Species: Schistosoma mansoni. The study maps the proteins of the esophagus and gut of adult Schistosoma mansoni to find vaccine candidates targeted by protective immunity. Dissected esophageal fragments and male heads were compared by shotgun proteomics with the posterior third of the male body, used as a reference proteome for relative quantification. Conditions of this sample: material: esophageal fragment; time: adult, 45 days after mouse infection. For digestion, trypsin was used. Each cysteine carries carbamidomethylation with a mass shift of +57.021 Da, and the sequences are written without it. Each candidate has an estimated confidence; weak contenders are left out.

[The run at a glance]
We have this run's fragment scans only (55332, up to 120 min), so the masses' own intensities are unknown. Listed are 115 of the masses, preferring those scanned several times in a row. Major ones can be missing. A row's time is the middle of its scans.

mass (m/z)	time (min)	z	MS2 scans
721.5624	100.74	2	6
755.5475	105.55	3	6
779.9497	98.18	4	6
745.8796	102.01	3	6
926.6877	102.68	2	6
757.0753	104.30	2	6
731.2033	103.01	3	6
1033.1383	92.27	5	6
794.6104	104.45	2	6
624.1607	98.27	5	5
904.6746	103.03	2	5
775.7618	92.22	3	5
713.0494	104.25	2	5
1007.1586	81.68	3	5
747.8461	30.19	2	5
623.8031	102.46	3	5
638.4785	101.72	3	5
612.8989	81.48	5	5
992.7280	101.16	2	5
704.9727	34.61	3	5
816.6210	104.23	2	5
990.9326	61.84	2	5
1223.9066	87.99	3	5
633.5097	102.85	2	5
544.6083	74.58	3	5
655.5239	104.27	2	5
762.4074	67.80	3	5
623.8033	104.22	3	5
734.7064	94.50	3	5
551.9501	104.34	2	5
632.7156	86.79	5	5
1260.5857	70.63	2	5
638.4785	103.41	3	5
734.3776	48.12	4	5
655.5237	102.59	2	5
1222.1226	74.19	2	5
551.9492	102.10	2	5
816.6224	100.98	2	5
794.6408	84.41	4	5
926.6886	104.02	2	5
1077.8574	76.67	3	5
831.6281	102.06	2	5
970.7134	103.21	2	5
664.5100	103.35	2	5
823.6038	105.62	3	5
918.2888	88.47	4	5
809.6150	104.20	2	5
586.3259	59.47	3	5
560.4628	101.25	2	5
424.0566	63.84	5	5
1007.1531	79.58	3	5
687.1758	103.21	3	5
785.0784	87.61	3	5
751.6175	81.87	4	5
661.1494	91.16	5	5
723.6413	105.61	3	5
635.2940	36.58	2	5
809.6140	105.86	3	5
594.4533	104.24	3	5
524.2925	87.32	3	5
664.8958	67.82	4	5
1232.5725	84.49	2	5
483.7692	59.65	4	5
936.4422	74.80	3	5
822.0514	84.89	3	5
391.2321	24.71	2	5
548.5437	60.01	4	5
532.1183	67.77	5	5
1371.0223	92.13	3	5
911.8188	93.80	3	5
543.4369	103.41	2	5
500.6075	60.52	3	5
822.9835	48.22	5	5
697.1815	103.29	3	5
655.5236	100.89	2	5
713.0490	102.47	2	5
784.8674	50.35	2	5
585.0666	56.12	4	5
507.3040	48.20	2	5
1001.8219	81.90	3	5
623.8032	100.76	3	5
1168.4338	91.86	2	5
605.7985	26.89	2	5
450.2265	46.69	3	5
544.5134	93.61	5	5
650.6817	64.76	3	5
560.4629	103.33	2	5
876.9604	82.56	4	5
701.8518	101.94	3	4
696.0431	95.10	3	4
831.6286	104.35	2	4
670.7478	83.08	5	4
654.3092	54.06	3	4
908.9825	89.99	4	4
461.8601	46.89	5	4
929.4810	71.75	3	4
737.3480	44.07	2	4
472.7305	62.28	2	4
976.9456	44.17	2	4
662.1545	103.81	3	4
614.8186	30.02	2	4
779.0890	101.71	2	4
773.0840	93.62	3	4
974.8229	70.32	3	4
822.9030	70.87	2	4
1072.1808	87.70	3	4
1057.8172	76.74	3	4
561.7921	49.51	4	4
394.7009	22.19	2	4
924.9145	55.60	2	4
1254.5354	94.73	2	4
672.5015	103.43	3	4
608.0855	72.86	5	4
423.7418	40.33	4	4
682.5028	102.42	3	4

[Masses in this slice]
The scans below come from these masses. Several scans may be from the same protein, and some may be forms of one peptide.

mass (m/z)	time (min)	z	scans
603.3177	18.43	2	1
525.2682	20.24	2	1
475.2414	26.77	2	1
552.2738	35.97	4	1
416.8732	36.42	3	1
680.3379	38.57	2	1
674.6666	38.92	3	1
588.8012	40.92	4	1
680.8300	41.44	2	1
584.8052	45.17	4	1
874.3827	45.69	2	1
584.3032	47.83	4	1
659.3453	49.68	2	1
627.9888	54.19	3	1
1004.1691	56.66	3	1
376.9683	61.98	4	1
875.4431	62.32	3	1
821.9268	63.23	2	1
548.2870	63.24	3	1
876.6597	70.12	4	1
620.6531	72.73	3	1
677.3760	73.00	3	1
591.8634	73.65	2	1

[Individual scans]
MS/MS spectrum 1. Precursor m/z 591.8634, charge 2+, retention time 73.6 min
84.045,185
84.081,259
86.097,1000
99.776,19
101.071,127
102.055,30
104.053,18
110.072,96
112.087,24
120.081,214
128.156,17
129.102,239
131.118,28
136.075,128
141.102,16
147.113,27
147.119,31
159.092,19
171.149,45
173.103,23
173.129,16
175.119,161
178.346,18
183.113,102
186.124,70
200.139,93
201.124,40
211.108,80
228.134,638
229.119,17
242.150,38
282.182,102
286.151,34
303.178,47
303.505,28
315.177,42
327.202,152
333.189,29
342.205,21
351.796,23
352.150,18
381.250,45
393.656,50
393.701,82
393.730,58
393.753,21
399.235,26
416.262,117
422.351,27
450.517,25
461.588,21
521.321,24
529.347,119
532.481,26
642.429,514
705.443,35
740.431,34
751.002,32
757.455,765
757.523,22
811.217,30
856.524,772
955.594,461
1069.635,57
Interpreted peaks: 175.119 (y1), 303.178 (y2), 416.262 (y3), 529.347 (y4), 642.429 (y5), 757.455 (y6), 856.524 (y7), 955.594 (y8), 1069.635 (y9), 228.134 (b2), 327.202 (b3), 286.151 (y2-NH3), 399.235 (y3-NH3), 740.431 (y6-NH3), 211.108 (b2-NH3), 200.139 (a2), 201.124 (int(DL-CO)), 229.119 (int(DL)), 242.150 (int(LQ)), 342.205 (int(DLL)), 84.045 (immonium Q-NH3), 86.097 (immonium L/I), 101.071 (immonium Q), 112.087 (immonium R-NH3)
Suggested sequence: LNVVDLLLQR (99%)
Protein: ANK_REP_REGION domain-containing protein (A0A5K4F8D2)

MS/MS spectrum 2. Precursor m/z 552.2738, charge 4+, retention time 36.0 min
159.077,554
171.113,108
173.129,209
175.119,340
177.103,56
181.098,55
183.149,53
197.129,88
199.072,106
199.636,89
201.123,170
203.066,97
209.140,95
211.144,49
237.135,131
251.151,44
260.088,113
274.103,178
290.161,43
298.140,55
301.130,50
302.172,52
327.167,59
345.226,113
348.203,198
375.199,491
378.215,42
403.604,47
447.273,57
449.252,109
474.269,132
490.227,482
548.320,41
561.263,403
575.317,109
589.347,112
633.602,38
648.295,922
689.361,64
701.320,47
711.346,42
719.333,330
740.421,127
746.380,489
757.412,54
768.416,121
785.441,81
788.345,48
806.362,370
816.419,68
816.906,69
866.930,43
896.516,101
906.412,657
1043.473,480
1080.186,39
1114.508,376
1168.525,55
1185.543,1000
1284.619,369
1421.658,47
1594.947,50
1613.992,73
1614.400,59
Interpreted peaks: 175.119 (y1), 345.226 (y3), 474.269 (y4), 575.317 (y5), 689.361 (y6), 746.380 (y7), 906.412 (y8), 1043.473 (y9), 1114.508 (y10), 1185.543 (y11), 1284.619 (y12), 1421.658 (y13), 711.346 (y13(2+)), 816.419 (y15(2+)), 866.930 (y16(2+)), 159.077 (b2), 274.103 (b3), 1168.525 (y11-NH3), 171.113 (int(VA)), 173.129 (int(SL-CO)), 183.149 (int(PL-CO)), 201.123 (int(SL)), 203.066 (int(DS)), 209.140 (int(HV-CO)), 211.144 (int(PL)), 237.135 (int(HV)), 251.151 (int(LH)), 260.088 (int(GDS)), 302.172 (int(SLT)), 348.203 (int(PLH)), 447.273 (int(PLHV)), 449.252 (int(TPLH)), 589.347 (int(PLHVAA))
Suggested sequence: TGDSLTPLHVAAHCGNTEVAR (99%)
Protein: ANK_REP_REGION domain-containing protein (A0A5K4F8D2)
Further peaks fit a co-eluting peptide: HYRPTIKPTTGFSASADAER (4+), giving 301.130 (b2), 375.199 (y3), 490.227 (y4), 561.263 (y5), 648.295 (y6), 719.333 (y7), 768.416 (b6), 806.362 (y8), 896.516 (b7)

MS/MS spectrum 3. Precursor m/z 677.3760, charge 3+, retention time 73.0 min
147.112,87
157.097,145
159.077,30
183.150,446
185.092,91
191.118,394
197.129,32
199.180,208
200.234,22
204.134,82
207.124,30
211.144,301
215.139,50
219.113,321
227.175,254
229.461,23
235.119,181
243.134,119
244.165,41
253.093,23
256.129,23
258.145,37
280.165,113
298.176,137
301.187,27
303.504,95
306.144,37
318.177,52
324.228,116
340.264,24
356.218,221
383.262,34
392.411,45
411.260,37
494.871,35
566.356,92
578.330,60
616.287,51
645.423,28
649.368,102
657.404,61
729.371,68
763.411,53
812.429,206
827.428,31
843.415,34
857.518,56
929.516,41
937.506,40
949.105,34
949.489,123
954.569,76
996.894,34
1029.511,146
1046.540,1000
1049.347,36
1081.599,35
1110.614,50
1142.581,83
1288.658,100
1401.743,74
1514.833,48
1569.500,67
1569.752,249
Interpreted peaks: 147.112 (y1), 204.134 (y2), 318.177 (y3), 578.330 (y5), 649.368 (y6), 812.429 (y7), 949.489 (y8), 1046.540 (y9), 1288.658 (y11), 1401.743 (y12), 1514.833 (y13), 219.113 (b2), 306.144 (b3), 1029.511 (y9-NH3), 191.118 (a2), 157.097 (int(SP-CO)), 159.077 (int(AS)), 183.150 (int(PI-CO)), 185.092 (int(SP)), 199.180 (int(IL-CO)), 207.124 (int(PH-CO)), 211.144 (int(PI)), 215.139 (int(LE-CO)), 227.175 (int(IL)), 235.119 (int(PH)), 243.134 (int(LE)), 256.129 (int(ASP)), 280.165 (int(SPI-H2O)), 298.176 (int(SPI)), 324.228 (int(PIL)), 356.218 (int(LLE)), 411.260 (int(SPIL)), 566.356 (int(PILLE)), 616.287 (int(PHYAF)), 729.371 (int(PHYAFL))
Suggested sequence: FASPILLEIPHYAFLNGK (99%)
Protein: ANK_REP_REGION domain-containing protein (A0A5K4F8D2)

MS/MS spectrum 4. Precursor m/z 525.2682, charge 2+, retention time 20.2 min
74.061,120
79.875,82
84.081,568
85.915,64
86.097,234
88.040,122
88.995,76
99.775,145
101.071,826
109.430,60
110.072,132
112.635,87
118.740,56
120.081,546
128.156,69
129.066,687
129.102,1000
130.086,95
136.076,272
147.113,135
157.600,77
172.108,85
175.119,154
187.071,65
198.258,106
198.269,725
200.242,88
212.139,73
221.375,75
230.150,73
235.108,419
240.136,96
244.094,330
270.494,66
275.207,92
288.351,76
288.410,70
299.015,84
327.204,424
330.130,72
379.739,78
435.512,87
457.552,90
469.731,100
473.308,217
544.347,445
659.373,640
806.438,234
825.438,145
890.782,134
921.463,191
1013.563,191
Interpreted peaks: 147.113 (y1), 275.207 (y2), 473.308 (y4), 544.347 (y5), 659.373 (y6), 806.438 (y7), 921.463 (y8), 129.066 (b2), 244.094 (b3), 129.102 (y1-H2O), 130.086 (y1-NH3), 101.071 (a2), 327.204 (int(PTK)), 74.061 (immonium T), 84.081 (immonium K-NH3), 88.040 (immonium D), 120.081 (immonium F)
Suggested sequence: GADFDAPTKK (99%)
Protein: ANK_REP_REGION domain-containing protein (A0A5K4F8D2)

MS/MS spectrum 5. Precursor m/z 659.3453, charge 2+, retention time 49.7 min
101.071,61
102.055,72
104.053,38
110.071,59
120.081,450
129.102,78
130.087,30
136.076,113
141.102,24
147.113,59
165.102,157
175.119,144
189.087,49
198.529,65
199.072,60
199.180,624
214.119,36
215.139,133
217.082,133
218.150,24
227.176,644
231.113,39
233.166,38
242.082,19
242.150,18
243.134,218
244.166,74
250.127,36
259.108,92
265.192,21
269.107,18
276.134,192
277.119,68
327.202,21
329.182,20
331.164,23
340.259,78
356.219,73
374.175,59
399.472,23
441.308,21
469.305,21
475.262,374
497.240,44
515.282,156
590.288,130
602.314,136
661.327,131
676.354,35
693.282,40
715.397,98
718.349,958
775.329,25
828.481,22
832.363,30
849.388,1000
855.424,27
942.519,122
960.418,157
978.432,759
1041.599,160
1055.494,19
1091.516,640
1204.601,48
Interpreted peaks: 175.119 (y1), 475.262 (y4), 590.288 (y5), 661.327 (y6), 331.164 (y6(2+)), 718.349 (y7), 849.388 (y8), 978.432 (y9), 1091.516 (y10), 1204.601 (y11), 227.176 (b2), 340.259 (b3), 469.305 (b4), 832.363 (y8-NH3), 960.418 (y9-H2O), 199.180 (a2), 441.308 (a4), 214.119 (int(NV)), 215.139 (int(LE-CO)), 243.134 (int(LE)), 356.219 (int(LLE)), 374.175 (int(LEM)), 102.055 (immonium E), 104.053 (immonium M)
Suggested sequence: LLLEMGADSNVR (99%)
Protein: ANK_REP_REGION domain-containing protein (A0A5K4F8D2)

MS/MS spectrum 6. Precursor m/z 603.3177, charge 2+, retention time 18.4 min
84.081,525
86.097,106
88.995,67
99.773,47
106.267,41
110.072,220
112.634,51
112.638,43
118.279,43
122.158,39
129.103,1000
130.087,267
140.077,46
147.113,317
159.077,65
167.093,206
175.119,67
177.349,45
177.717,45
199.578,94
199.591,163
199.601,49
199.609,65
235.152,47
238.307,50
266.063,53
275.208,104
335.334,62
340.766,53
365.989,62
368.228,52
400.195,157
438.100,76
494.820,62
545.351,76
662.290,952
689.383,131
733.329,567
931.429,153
Against scan 4, the neutral mass is about 156.10 Da heavier. Recurring here: scan 4's y1 and y2. Shifted by that mass: scan 4's b3 to 400.195 (b4 here).
Interpreted peaks: 147.113 (y1), 275.208 (y2), 400.195 (b4), 662.290 (b6), 733.329 (b7), 931.429 (b9), 129.103 (y1-H2O), 130.087 (y1-NH3), 84.081 (immonium K-NH3)
Suggested sequence: RGADFDAPTKK (99%)
Protein: ANK_REP_REGION domain-containing protein (A0A5K4F8D2)

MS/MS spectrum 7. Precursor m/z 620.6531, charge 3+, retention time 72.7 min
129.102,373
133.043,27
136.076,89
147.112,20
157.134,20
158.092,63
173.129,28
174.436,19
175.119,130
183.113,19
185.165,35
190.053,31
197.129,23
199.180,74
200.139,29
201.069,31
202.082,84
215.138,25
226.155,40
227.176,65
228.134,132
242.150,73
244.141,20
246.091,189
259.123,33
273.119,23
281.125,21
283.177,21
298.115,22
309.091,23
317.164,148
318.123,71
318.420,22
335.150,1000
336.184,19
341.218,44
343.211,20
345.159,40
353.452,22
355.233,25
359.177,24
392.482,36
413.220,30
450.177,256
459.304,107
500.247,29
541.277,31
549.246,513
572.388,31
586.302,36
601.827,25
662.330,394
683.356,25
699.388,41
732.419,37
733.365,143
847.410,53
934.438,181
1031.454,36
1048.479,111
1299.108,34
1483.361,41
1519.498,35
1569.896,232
Interpreted peaks: 175.119 (y1), 335.150 (y2), 450.177 (y3), 549.246 (y4), 662.330 (y5), 733.365 (y6), 847.410 (y7), 934.438 (y8), 1048.479 (y9), 246.091 (b3), 345.159 (b4), 586.302 (b6), 699.388 (b7), 158.092 (y1-NH3), 318.123 (y2-NH3), 1031.454 (y9-NH3), 317.164 (a4), 199.180 (int(LL-CO)), 200.139 (int(VQ-CO)), 202.082 (int(NS)), 227.176 (int(LL)), 228.134 (int(VQ)), 242.150 (int(QL)), 273.119 (int(SNA)), 341.218 (int(VQL)), 355.233 (int(QLL)), 359.177 (int(MVQ)), 133.043 (immonium C(cam))
Suggested sequence: GGMVQLLLNSNALVDCR (99%)
Protein: ANK_REP_REGION domain-containing protein (A0A5K4F8D2)

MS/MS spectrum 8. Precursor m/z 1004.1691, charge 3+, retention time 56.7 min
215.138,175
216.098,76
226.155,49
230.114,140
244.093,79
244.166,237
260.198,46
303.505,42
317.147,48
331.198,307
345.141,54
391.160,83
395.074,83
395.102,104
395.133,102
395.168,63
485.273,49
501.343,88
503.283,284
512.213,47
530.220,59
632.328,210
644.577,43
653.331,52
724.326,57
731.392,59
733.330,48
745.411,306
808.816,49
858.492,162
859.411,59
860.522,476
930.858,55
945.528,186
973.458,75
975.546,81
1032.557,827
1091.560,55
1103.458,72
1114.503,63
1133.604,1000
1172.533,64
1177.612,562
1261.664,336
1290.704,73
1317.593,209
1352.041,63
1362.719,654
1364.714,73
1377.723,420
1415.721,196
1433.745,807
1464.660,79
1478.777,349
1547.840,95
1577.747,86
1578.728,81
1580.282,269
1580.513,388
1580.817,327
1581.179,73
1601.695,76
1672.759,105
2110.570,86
Interpreted peaks: 244.166 (y2), 331.198 (y3), 503.283 (y5), 632.328 (y6), 745.411 (y7), 858.492 (y8), 945.528 (y9), 1032.557 (y10), 1133.604 (y11), 1261.664 (y12), 1362.719 (y13), 1433.745 (y14), 215.138 (b2), 859.411 (b8), 973.458 (b9), 1317.593 (b12), 1464.660 (b13), 1577.747 (b14), 226.155 (y2-H2O), 485.273 (y5-H2O), 724.326 (b13-NH3(2+)), 216.098 (int(SQ)), 230.114 (int(TQ)), 244.093 (int(EN)), 317.147 (int(TSQ)), 345.141 (int(ENT)), 391.160 (int(NEF))
Suggested sequence: ITSQKGDENTNEFIATQTSSILETASPK (99%)
Protein: ANK_REP_REGION domain-containing protein (A0A5K4F8D2)

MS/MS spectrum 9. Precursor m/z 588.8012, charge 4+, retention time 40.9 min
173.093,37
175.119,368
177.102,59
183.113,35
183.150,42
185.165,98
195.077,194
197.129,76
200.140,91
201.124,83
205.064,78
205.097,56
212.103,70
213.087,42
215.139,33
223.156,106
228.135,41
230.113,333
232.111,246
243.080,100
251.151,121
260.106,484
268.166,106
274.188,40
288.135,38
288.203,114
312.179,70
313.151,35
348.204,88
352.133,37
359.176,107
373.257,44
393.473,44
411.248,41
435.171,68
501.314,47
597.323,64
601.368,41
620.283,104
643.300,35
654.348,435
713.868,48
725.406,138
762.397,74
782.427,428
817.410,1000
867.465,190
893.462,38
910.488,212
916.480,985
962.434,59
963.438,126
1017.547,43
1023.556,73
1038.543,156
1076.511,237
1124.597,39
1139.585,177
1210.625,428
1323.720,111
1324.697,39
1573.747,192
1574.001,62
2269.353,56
Interpreted peaks: 175.119 (y1), 274.188 (y2), 373.257 (y3), 501.314 (y4), 725.406 (y6), 782.427 (y7), 910.488 (y8), 1038.543 (y9), 1139.585 (y10), 1210.625 (y11), 1323.720 (y12), 230.113 (b2), 893.462 (y8-NH3), 212.103 (b2-H2O), 213.087 (b2-NH3), 313.151 (b3-CH4SO), 348.204 (int(PLH)), 352.133 (int(M[+15.9949]GF))
Suggested sequence: TQM[+15.9949]GFTPLHLATQQGHSQVVR (99%)
Protein: ANK_REP_REGION domain-containing protein (A0A5K4F8D2)

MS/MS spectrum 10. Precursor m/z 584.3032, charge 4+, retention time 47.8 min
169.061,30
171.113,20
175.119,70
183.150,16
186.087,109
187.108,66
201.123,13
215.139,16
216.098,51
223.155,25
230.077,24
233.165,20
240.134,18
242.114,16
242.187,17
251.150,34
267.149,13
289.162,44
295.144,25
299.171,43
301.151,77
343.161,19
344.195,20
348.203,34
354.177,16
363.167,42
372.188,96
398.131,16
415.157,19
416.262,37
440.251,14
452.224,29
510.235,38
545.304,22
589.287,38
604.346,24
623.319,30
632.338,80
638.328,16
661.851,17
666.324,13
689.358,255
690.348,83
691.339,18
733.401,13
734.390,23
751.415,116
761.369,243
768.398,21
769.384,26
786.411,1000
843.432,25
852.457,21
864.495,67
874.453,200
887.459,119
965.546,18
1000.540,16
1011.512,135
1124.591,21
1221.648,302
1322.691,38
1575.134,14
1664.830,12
Interpreted peaks: 175.119 (y1), 289.162 (y2), 452.224 (y3), 589.287 (y4), 295.144 (y4(2+)), 761.369 (y6), 874.453 (y7), 1011.512 (y8), 1124.591 (y9), 1221.648 (y10), 1322.691 (y11), 661.851 (y11(2+)), 187.108 (b2), 301.151 (b3), 372.188 (b4), 354.177 (b4-H2O), 344.195 (a4), 299.171 (int(NAI)), 343.161 (int(NDL)), 348.203 (int(PLH)), 415.157 (int(GQND))
Suggested sequence: SVNAIGQNDLTPLHIATHYNR (99%)
Protein: ANK_REP_REGION domain-containing protein (A0A5K4F8D2)

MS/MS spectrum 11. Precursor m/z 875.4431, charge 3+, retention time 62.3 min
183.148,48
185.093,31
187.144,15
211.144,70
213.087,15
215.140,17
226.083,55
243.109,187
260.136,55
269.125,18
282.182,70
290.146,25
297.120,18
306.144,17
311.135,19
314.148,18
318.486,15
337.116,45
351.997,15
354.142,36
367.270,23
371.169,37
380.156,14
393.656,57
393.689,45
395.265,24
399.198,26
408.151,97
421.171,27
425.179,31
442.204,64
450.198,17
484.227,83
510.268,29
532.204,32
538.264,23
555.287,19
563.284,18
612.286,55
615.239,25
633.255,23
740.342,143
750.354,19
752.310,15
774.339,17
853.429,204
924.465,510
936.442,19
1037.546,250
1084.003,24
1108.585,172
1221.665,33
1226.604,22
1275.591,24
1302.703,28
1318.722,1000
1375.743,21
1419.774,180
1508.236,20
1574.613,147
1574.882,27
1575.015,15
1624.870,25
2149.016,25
Interpreted peaks: 290.146 (y2), 484.227 (y4), 612.286 (y5), 740.342 (y6), 853.429 (y7), 924.465 (y8), 1037.546 (y9), 1108.585 (y10), 1221.665 (y11), 1318.722 (y12), 1419.774 (y13), 243.109 (b3), 371.169 (b4), 442.204 (b5), 555.287 (b6), 510.268 (y9-H2O(2+)), 226.083 (b3-NH3), 354.142 (b4-NH3), 425.179 (b5-NH3), 538.264 (b6-NH3), 183.148 (int(PL-CO)), 187.144 (int(LT-CO)), 211.144 (int(PL)), 215.140 (int(LT)), 282.182 (int(PLA)), 306.144 (int(GFT)), 314.148 (int(ANQ)), 395.265 (int(PLAI)), 421.171 (int(DGFT))
Suggested sequence: GANQALTTEDGFTPLAIALQQGHDR (99%)
Protein: ANK_REP_REGION domain-containing protein (A0A5K4F8D2)

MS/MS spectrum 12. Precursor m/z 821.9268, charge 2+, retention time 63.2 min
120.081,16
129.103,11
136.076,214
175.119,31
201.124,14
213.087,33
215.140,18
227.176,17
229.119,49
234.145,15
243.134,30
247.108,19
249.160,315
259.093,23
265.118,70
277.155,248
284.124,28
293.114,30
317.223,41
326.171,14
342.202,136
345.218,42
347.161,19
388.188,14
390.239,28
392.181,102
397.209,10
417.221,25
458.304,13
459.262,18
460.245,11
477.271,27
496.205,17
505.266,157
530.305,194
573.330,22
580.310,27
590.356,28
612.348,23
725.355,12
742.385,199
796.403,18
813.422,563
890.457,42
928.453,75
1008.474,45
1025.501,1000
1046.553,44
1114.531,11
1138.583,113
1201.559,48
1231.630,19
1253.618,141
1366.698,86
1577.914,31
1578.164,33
Interpreted peaks: 175.119 (y1), 417.221 (y3), 530.305 (y4), 742.385 (y6), 813.422 (y7), 928.453 (y8), 1025.501 (y9), 1138.583 (y10), 1253.618 (y11), 1366.698 (y12), 277.155 (b2), 390.239 (b3), 505.266 (b4), 725.355 (y6-NH3), 796.403 (y7-NH3), 1008.474 (y9-NH3), 249.160 (a2), 477.271 (a4), 201.124 (int(LD-CO)), 213.087 (int(PD)), 227.176 (int(LL)), 229.119 (int(LD)), 284.124 (int(PDA)), 326.171 (int(DLP)), 342.202 (int(LLD)), 397.209 (int(LPDA)), 496.205 (int(PDAPD)), 136.076 (immonium Y)
Suggested sequence: YLLDLPDAPDINQR (99%)
Protein: ANK_REP_REGION domain-containing protein (A0A5K4F8D2)

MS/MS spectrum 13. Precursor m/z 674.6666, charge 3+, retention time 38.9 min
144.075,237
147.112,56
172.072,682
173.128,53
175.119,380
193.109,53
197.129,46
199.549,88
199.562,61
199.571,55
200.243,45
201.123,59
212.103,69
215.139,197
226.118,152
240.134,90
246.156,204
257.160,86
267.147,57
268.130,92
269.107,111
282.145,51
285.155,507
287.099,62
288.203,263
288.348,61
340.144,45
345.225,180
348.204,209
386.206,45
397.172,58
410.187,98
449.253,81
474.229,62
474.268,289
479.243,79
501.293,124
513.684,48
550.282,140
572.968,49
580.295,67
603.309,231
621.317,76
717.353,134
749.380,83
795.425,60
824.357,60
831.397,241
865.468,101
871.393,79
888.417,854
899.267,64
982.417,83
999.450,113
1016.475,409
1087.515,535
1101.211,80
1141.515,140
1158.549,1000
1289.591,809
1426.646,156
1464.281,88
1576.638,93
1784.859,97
Interpreted peaks: 175.119 (y1), 246.156 (y2), 345.225 (y3), 474.268 (y4), 603.309 (y5), 717.353 (y6), 831.397 (y7), 888.417 (y8), 1016.475 (y9), 1087.515 (y10), 1158.549 (y11), 1289.591 (y12), 1426.646 (y13), 172.072 (b2), 285.155 (b3), 386.206 (b4), 871.393 (y8-NH3), 999.450 (y9-NH3), 1141.515 (y11-NH3), 267.147 (b3-H2O), 268.130 (b3-NH3), 144.075 (a2), 257.160 (a3), 197.129 (int(LT-H2O)), 215.139 (int(LT)), 269.107 (int(HM)), 340.144 (int(HMA)), 348.204 (int(PLH)), 449.253 (int(TPLH)), 479.243 (int(PLHM)), 550.282 (int(PLHMA)), 621.317 (int(PLHMAA))
Suggested sequence: NGLTPLHMAAQGNNEEVAR (99%)
Protein: ANK_REP_REGION domain-containing protein (A0A5K4F8D2)

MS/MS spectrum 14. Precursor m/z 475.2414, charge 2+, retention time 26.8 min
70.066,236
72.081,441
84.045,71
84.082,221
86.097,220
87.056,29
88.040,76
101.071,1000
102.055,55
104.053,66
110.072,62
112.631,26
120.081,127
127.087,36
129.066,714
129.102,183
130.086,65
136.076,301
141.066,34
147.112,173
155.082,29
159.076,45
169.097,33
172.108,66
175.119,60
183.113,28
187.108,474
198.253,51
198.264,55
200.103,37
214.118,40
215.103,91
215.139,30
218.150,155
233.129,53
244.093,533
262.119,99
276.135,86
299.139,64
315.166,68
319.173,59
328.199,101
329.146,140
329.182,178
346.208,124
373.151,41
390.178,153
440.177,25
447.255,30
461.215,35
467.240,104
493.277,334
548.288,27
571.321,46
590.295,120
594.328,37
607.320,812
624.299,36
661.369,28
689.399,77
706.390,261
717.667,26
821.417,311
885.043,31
Interpreted peaks: 147.112 (y1), 218.150 (y2), 346.208 (y3), 493.277 (y4), 607.320 (y5), 706.390 (y6), 821.417 (y7), 129.066 (b2), 244.093 (b3), 129.102 (y1-H2O), 130.086 (y1-NH3), 328.199 (y3-H2O), 329.182 (y3-NH3), 590.295 (y5-NH3), 440.177 (b5-NH3), 101.071 (a2), 172.108 (int(QA-CO)), 187.108 (int(DV-CO)), 200.103 (int(QA)), 214.118 (int(VN)), 215.103 (int(DV)), 262.119 (int(NF)), 276.135 (int(FQ)), 329.146 (int(DVN)), 390.178 (int(NFQ)), 461.215 (int(NFQA)), 72.081 (immonium V), 84.045 (immonium Q-NH3), 84.082 (immonium K-NH3), 87.056 (immonium N), 88.040 (immonium D), 120.081 (immonium F)
Suggested sequence: GADVNFQAK (99%)
Protein: ANK_REP_REGION domain-containing protein (A0A5K4F8D2)

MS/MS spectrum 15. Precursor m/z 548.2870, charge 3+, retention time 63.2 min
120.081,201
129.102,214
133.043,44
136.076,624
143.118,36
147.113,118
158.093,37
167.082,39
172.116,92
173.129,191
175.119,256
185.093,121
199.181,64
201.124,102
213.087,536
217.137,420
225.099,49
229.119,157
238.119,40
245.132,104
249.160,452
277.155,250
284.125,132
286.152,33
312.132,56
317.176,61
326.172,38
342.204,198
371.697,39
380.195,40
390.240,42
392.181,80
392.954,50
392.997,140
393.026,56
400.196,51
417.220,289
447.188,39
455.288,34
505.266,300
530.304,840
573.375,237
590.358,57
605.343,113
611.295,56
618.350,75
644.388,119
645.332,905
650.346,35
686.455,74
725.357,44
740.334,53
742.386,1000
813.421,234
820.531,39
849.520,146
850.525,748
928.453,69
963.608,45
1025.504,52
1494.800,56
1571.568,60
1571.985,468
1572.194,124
Same neutral mass as scan 12, in a different charge state and at about the same time. The peaks in common include scan 12's b4, y1, y3, y4, y6, y7, y8 and y9.
Interpreted peaks: 175.119 (y1), 417.220 (y3), 530.304 (y4), 645.332 (y5), 742.386 (y6), 371.697 (y6(2+)), 813.421 (y7), 928.453 (y8), 1025.504 (y9), 277.155 (b2), 390.240 (b3), 505.266 (b4), 618.350 (b5), 158.093 (y1-NH3), 286.152 (y2-NH3), 400.196 (y3-NH3), 725.357 (y6-NH3), 249.160 (a2), 590.358 (a5), 185.093 (int(PD-CO)), 201.124 (int(LD-CO)), 213.087 (int(PD)), 229.119 (int(LD)), 284.125 (int(PDA)), 326.172 (int(DLP)), 342.204 (int(LLD)), 455.288 (int(LLDL)), 136.076 (immonium Y)
Suggested sequence: YLLDLPDAPDINQR (99%)
Protein: ANK_REP_REGION domain-containing protein (A0A5K4F8D2)
Further peaks fit a co-eluting peptide: SHSWLETCIIGWR (3+), giving 225.099 (b2), 312.132 (b3), 611.295 (b5), 644.388 (y5), 740.334 (b6)

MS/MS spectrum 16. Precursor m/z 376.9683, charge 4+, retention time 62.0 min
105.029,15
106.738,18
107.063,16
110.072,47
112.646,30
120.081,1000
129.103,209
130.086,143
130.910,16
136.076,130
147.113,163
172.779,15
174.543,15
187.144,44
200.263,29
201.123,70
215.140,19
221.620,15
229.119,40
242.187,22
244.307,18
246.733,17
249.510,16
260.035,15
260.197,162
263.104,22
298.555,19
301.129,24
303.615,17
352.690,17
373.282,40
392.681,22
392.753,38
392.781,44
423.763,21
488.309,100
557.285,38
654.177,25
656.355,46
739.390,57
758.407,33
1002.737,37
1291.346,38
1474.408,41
Interpreted peaks: 147.113 (y1), 260.197 (y2), 373.282 (y3), 187.144 (y3(2+)), 488.309 (y4), 557.285 (b4), 656.355 (b5), 129.103 (y1-H2O), 130.086 (y1-NH3), 242.187 (y2-H2O), 120.081 (b2-H2O(2+)), 739.390 (b6-H2O), 201.123 (int(VT)), 215.140 (int(TI)), 229.119 (int(DI)), 263.104 (int(FD)), 301.129 (int(HY)), 110.072 (immonium H), 136.076 (immonium Y)
Suggested sequence: KQHYVTIFDILK (99%)
Protein: ANK_REP_REGION domain-containing protein (A0A5K4F8D2)

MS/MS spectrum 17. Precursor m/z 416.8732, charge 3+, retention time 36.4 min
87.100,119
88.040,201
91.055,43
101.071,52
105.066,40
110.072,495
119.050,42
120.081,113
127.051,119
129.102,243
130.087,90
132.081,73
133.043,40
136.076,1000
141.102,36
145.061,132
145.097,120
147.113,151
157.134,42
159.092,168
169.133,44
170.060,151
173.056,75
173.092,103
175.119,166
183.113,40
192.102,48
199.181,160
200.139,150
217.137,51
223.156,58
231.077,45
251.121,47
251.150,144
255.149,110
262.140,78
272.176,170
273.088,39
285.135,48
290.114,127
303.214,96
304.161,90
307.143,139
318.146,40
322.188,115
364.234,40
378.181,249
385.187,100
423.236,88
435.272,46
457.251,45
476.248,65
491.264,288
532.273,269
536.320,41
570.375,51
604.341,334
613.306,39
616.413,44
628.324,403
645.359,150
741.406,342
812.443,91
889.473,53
Interpreted peaks: 147.113 (y1), 307.143 (y2), 378.181 (y3), 491.264 (y4), 628.324 (y5), 741.406 (y6), 812.443 (y7), 457.251 (y8(2+)), 173.056 (b2), 129.102 (y1-H2O), 130.087 (y1-NH3), 290.114 (y2-NH3), 88.040 (a1), 145.061 (a2), 145.097 (int(TA-CO)), 173.092 (int(TA)), 223.156 (int(LH-CO)), 251.150 (int(LH)), 322.188 (int(ALH)), 364.234 (int(LHI)), 423.236 (int(TALH)), 435.272 (int(ALHI)), 110.072 (immonium H), 133.043 (immonium C(cam)), 136.076 (immonium Y)
Suggested sequence: DGYTALHIACK (99%)
Protein: ANK_REP_REGION domain-containing protein (A0A5K4F8D2)

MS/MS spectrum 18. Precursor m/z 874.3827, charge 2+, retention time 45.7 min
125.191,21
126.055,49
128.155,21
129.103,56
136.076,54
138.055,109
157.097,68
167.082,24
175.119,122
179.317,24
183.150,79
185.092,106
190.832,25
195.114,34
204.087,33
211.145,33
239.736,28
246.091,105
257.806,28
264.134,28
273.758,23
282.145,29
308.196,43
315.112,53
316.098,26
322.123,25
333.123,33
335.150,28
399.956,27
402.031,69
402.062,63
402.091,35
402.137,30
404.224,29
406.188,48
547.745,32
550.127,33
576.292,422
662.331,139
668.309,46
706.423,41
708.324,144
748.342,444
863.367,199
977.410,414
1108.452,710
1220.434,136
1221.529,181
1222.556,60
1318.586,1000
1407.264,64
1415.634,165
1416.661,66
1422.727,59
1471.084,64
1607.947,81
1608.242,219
Interpreted peaks: 175.119 (y1), 335.150 (y2), 406.188 (y3), 576.292 (y5), 748.342 (y7), 863.367 (y8), 977.410 (y9), 1108.452 (y10), 1221.529 (y11), 1318.586 (y12), 1415.634 (y13), 708.324 (y13(2+)), 246.091 (b2), 333.123 (b3), 315.112 (b3-H2O), 316.098 (b3-NH3), 157.097 (int(SP-CO)), 167.082 (int(SP-H2O)), 183.150 (int(PI-CO)), 185.092 (int(SP)), 195.114 (int(PP)), 211.145 (int(PI)), 264.134 (int(SPP-H2O)), 282.145 (int(SPP)), 308.196 (int(PPI)), 668.309 (int(PPIMND))
Suggested sequence: MNSPPIMNDGDGLACR (99%)
Protein: ANK_REP_REGION domain-containing protein (A0A5K4F8D2)

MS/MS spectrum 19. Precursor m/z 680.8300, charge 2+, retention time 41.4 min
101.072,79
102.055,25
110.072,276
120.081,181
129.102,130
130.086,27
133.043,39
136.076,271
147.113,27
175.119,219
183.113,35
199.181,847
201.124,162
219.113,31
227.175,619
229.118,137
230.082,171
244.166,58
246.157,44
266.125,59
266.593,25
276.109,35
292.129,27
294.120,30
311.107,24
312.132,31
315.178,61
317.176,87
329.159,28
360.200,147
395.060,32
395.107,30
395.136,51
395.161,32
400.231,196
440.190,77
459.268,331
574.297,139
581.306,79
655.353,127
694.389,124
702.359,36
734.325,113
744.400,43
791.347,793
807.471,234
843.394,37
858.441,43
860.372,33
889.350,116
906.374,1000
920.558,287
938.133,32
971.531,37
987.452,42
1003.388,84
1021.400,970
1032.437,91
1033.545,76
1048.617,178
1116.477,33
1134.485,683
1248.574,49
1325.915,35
Interpreted peaks: 175.119 (y1), 246.157 (y2), 360.200 (y3), 459.268 (y4), 574.297 (y5), 734.325 (y6), 791.347 (y7), 906.374 (y8), 1021.400 (y9), 1134.485 (y10), 227.175 (b2), 889.350 (y8-NH3), 1003.388 (y9-H2O), 1116.477 (y10-H2O), 199.181 (a2), 201.124 (int(LD-CO)), 229.118 (int(LD)), 133.043 (immonium C(cam))
Suggested sequence: ILLDN[+0.9840]GCDVNAR (99%)
Protein: ANK_REP_REGION domain-containing protein (A0A5K4F8D2)

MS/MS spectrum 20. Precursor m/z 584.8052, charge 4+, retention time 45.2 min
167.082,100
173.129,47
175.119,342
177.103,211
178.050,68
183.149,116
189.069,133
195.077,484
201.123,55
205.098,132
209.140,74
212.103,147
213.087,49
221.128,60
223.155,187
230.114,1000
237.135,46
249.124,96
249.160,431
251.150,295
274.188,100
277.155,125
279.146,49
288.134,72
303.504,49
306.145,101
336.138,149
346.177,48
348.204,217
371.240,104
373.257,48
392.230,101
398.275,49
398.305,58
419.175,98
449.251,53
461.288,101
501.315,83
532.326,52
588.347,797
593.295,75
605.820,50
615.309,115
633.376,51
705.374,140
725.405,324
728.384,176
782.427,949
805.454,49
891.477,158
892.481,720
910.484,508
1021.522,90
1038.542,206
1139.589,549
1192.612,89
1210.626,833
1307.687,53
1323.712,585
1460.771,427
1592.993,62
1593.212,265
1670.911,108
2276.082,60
Compared with scan 9, this peptide measures about 15.98 Da lighter. Shared peaks include that scan's y4, y6, y7, y8, y9, y10, y11 and y12.
Interpreted peaks: 175.119 (y1), 274.188 (y2), 373.257 (y3), 501.315 (y4), 588.347 (y5), 725.405 (y6), 782.427 (y7), 910.484 (y8), 1038.542 (y9), 1139.589 (y10), 1210.626 (y11), 605.820 (y11(2+)), 1323.712 (y12), 1460.771 (y13), 1670.911 (y15), 230.114 (b2), 892.481 (y8-H2O), 1021.522 (y9-NH3), 1192.612 (y11-H2O), 212.103 (b2-H2O), 213.087 (b2-NH3), 177.103 (int(GF-CO)), 189.069 (int(MG)), 205.098 (int(GF)), 221.128 (int(FT-CO)), 223.155 (int(LH-CO)), 249.124 (int(FT)), 251.150 (int(LH)), 288.134 (int(GFT-H2O)), 306.145 (int(GFT)), 336.138 (int(MGF)), 346.177 (int(FTP)), 348.204 (int(PLH)), 449.251 (int(TPLH)), 461.288 (int(PLHL)), 532.326 (int(PLHLA)), 633.376 (int(PLHLAT))
Suggested sequence: TQMGFTPLHLATQQGHSQVVR (99%)
Protein: ANK_REP_REGION domain-containing protein (A0A5K4F8D2)

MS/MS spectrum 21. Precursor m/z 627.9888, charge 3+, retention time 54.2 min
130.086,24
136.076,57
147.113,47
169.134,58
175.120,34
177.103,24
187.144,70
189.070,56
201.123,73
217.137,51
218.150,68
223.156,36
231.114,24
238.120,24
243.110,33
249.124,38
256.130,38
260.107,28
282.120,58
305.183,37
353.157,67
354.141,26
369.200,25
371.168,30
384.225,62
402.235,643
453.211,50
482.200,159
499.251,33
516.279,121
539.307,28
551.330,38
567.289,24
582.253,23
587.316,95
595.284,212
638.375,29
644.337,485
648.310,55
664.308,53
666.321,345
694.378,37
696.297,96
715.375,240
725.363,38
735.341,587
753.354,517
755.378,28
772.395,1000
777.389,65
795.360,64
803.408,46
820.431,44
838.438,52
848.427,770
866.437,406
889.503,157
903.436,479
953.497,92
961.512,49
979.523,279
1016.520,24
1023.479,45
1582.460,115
Interpreted peaks: 147.113 (y1), 218.150 (y2), 305.183 (y3), 402.235 (y4), 516.279 (y5), 587.316 (y6), 644.337 (y7), 715.375 (y8), 772.395 (y9), 903.436 (y10), 1016.520 (y11), 282.120 (b3), 353.157 (b4), 482.200 (b5), 595.284 (b6), 666.321 (b7), 753.354 (b8), 866.437 (b9), 979.523 (b10), 130.086 (y1-NH3), 201.123 (y2-NH3), 384.225 (y4-H2O), 499.251 (y5-NH3), 648.310 (b7-H2O), 735.341 (b8-H2O), 848.427 (b9-H2O), 961.512 (b10-H2O), 567.289 (a6), 725.363 (a8), 838.438 (a9), 189.070 (int(MG)), 238.120 (int(PSA-H2O)), 243.110 (int(GAN)), 256.130 (int(PSA)), 260.107 (int(MGA))
Suggested sequence: SGHAELASLLMGAGANPSAK (99%)
Protein: ANK_REP_REGION domain-containing protein (A0A5K4F8D2)

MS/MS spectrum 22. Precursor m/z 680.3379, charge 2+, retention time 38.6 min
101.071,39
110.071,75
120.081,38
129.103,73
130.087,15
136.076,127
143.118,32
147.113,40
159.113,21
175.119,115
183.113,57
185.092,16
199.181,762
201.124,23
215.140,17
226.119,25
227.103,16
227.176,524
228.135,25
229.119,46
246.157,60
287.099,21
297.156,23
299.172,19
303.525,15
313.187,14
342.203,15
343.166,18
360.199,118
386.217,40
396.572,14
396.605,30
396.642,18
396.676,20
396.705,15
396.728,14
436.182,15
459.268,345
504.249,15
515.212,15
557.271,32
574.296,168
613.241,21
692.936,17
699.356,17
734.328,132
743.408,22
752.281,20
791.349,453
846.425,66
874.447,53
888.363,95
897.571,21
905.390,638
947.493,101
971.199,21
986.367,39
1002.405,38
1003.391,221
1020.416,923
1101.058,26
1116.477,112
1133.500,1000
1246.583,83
Relative to scan 19, this peptide measures about 0.98 Da lighter. Recurring here: scan 19's b2, y1, y2, y3, y4, y5, y6 and y7. Shifted by that mass: scan 19's y8 to 905.390, y9 to 1020.416, y10 to 1133.500.
Interpreted peaks: 175.119 (y1), 246.157 (y2), 360.199 (y3), 459.268 (y4), 574.296 (y5), 734.328 (y6), 791.349 (y7), 905.390 (y8), 1020.416 (y9), 1133.500 (y10), 1246.583 (y11), 227.176 (b2), 557.271 (y5-NH3), 888.363 (y8-NH3), 1002.405 (y9-H2O), 1003.391 (y9-NH3), 1116.477 (y10-NH3), 199.181 (a2), 201.124 (int(LD-CO)), 229.119 (int(LD)), 287.099 (int(DNG)), 342.203 (int(LLD))
Suggested sequence: ILLDNGCDVNAR (99%)
Protein: ANK_REP_REGION domain-containing protein (A0A5K4F8D2)

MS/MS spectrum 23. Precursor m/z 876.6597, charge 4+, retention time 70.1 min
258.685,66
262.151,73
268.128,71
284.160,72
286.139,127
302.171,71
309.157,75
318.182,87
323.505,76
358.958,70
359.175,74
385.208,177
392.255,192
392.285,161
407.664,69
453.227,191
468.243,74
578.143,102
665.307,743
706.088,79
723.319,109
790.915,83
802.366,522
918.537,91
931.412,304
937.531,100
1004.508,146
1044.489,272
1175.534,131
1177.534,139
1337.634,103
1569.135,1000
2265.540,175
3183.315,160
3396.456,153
Interpreted peaks: 453.227 (y3), 665.307 (y5), 802.366 (y6), 268.128 (y6(3+)), 931.412 (y7), 1044.489 (y8), 1175.534 (y9), 302.171 (b3), 284.160 (b3-H2O), 385.208 (b4-H2O)
Suggested sequence: TVTTTVVSWEEEHEELDQTLMLEHPDFMR with an M+1 precursor (90%)
Protein: ANK_REP_REGION domain-containing protein (A0A5K4F8D2)

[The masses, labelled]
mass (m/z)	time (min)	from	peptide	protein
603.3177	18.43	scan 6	RGADFDAPTKK	ANK_REP_REGION domain-containing protein (A0A5K4F8D2)
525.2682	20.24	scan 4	GADFDAPTKK	ANK_REP_REGION domain-containing protein (A0A5K4F8D2)
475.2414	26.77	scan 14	GADVNFQAK	ANK_REP_REGION domain-containing protein (A0A5K4F8D2)
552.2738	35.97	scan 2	TGDSLTPLHVAAHCGNTEVAR	ANK_REP_REGION domain-containing protein (A0A5K4F8D2)
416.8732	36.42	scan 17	DGYTALHIACK	ANK_REP_REGION domain-containing protein (A0A5K4F8D2)
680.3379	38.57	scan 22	ILLDNGCDVNAR	ANK_REP_REGION domain-containing protein (A0A5K4F8D2)
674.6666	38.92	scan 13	NGLTPLHMAAQGNNEEVAR	ANK_REP_REGION domain-containing protein (A0A5K4F8D2)
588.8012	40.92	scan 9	TQM[+15.9949]GFTPLHLATQQGHSQVVR	ANK_REP_REGION domain-containing protein (A0A5K4F8D2)
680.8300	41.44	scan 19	ILLDN[+0.9840]GCDVNAR	ANK_REP_REGION domain-containing protein (A0A5K4F8D2)
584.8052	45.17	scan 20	TQMGFTPLHLATQQGHSQVVR	ANK_REP_REGION domain-containing protein (A0A5K4F8D2)
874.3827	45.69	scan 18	MNSPPIMNDGDGLACR	ANK_REP_REGION domain-containing protein (A0A5K4F8D2)
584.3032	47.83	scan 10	SVNAIGQNDLTPLHIATHYNR	ANK_REP_REGION domain-containing protein (A0A5K4F8D2)
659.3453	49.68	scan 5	LLLEMGADSNVR	ANK_REP_REGION domain-containing protein (A0A5K4F8D2)
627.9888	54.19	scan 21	SGHAELASLLMGAGANPSAK	ANK_REP_REGION domain-containing protein (A0A5K4F8D2)
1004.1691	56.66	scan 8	ITSQKGDENTNEFIATQTSSILETASPK	ANK_REP_REGION domain-containing protein (A0A5K4F8D2)
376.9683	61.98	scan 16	KQHYVTIFDILK	ANK_REP_REGION domain-containing protein (A0A5K4F8D2)
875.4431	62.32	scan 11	GANQALTTEDGFTPLAIALQQGHDR	ANK_REP_REGION domain-containing protein (A0A5K4F8D2)
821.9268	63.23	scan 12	YLLDLPDAPDINQR	ANK_REP_REGION domain-containing protein (A0A5K4F8D2)
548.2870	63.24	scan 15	YLLDLPDAPDINQR	ANK_REP_REGION domain-containing protein (A0A5K4F8D2)
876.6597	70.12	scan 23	TVTTTVVSWEEEHEELDQTLMLEHPDFMR with an M+1 precursor	ANK_REP_REGION domain-containing protein (A0A5K4F8D2)
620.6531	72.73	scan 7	GGMVQLLLNSNALVDCR	ANK_REP_REGION domain-containing protein (A0A5K4F8D2)
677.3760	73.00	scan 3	FASPILLEIPHYAFLNGK	ANK_REP_REGION domain-containing protein (A0A5K4F8D2)
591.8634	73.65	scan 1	LNVVDLLLQR	ANK_REP_REGION domain-containing protein (A0A5K4F8D2)

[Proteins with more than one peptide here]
- Scans 1, 2, 3, 4, 5, 6, 7, 8, 9, 10, 11, 12, 13, 14, 15, 16, 17, 18, 19, 20, 21, 22 and 23: 20 peptides of ANK_REP_REGION domain-containing protein (A0A5K4F8D2). These scans cover residues 72-82, 129-163, 235-243, 258-274, 288-307, 310-328, 341-373, 508-518, 568-588, 730-776, 789-829, 919-946, 1030-1045 and 1056-1073 of its 2032 residues.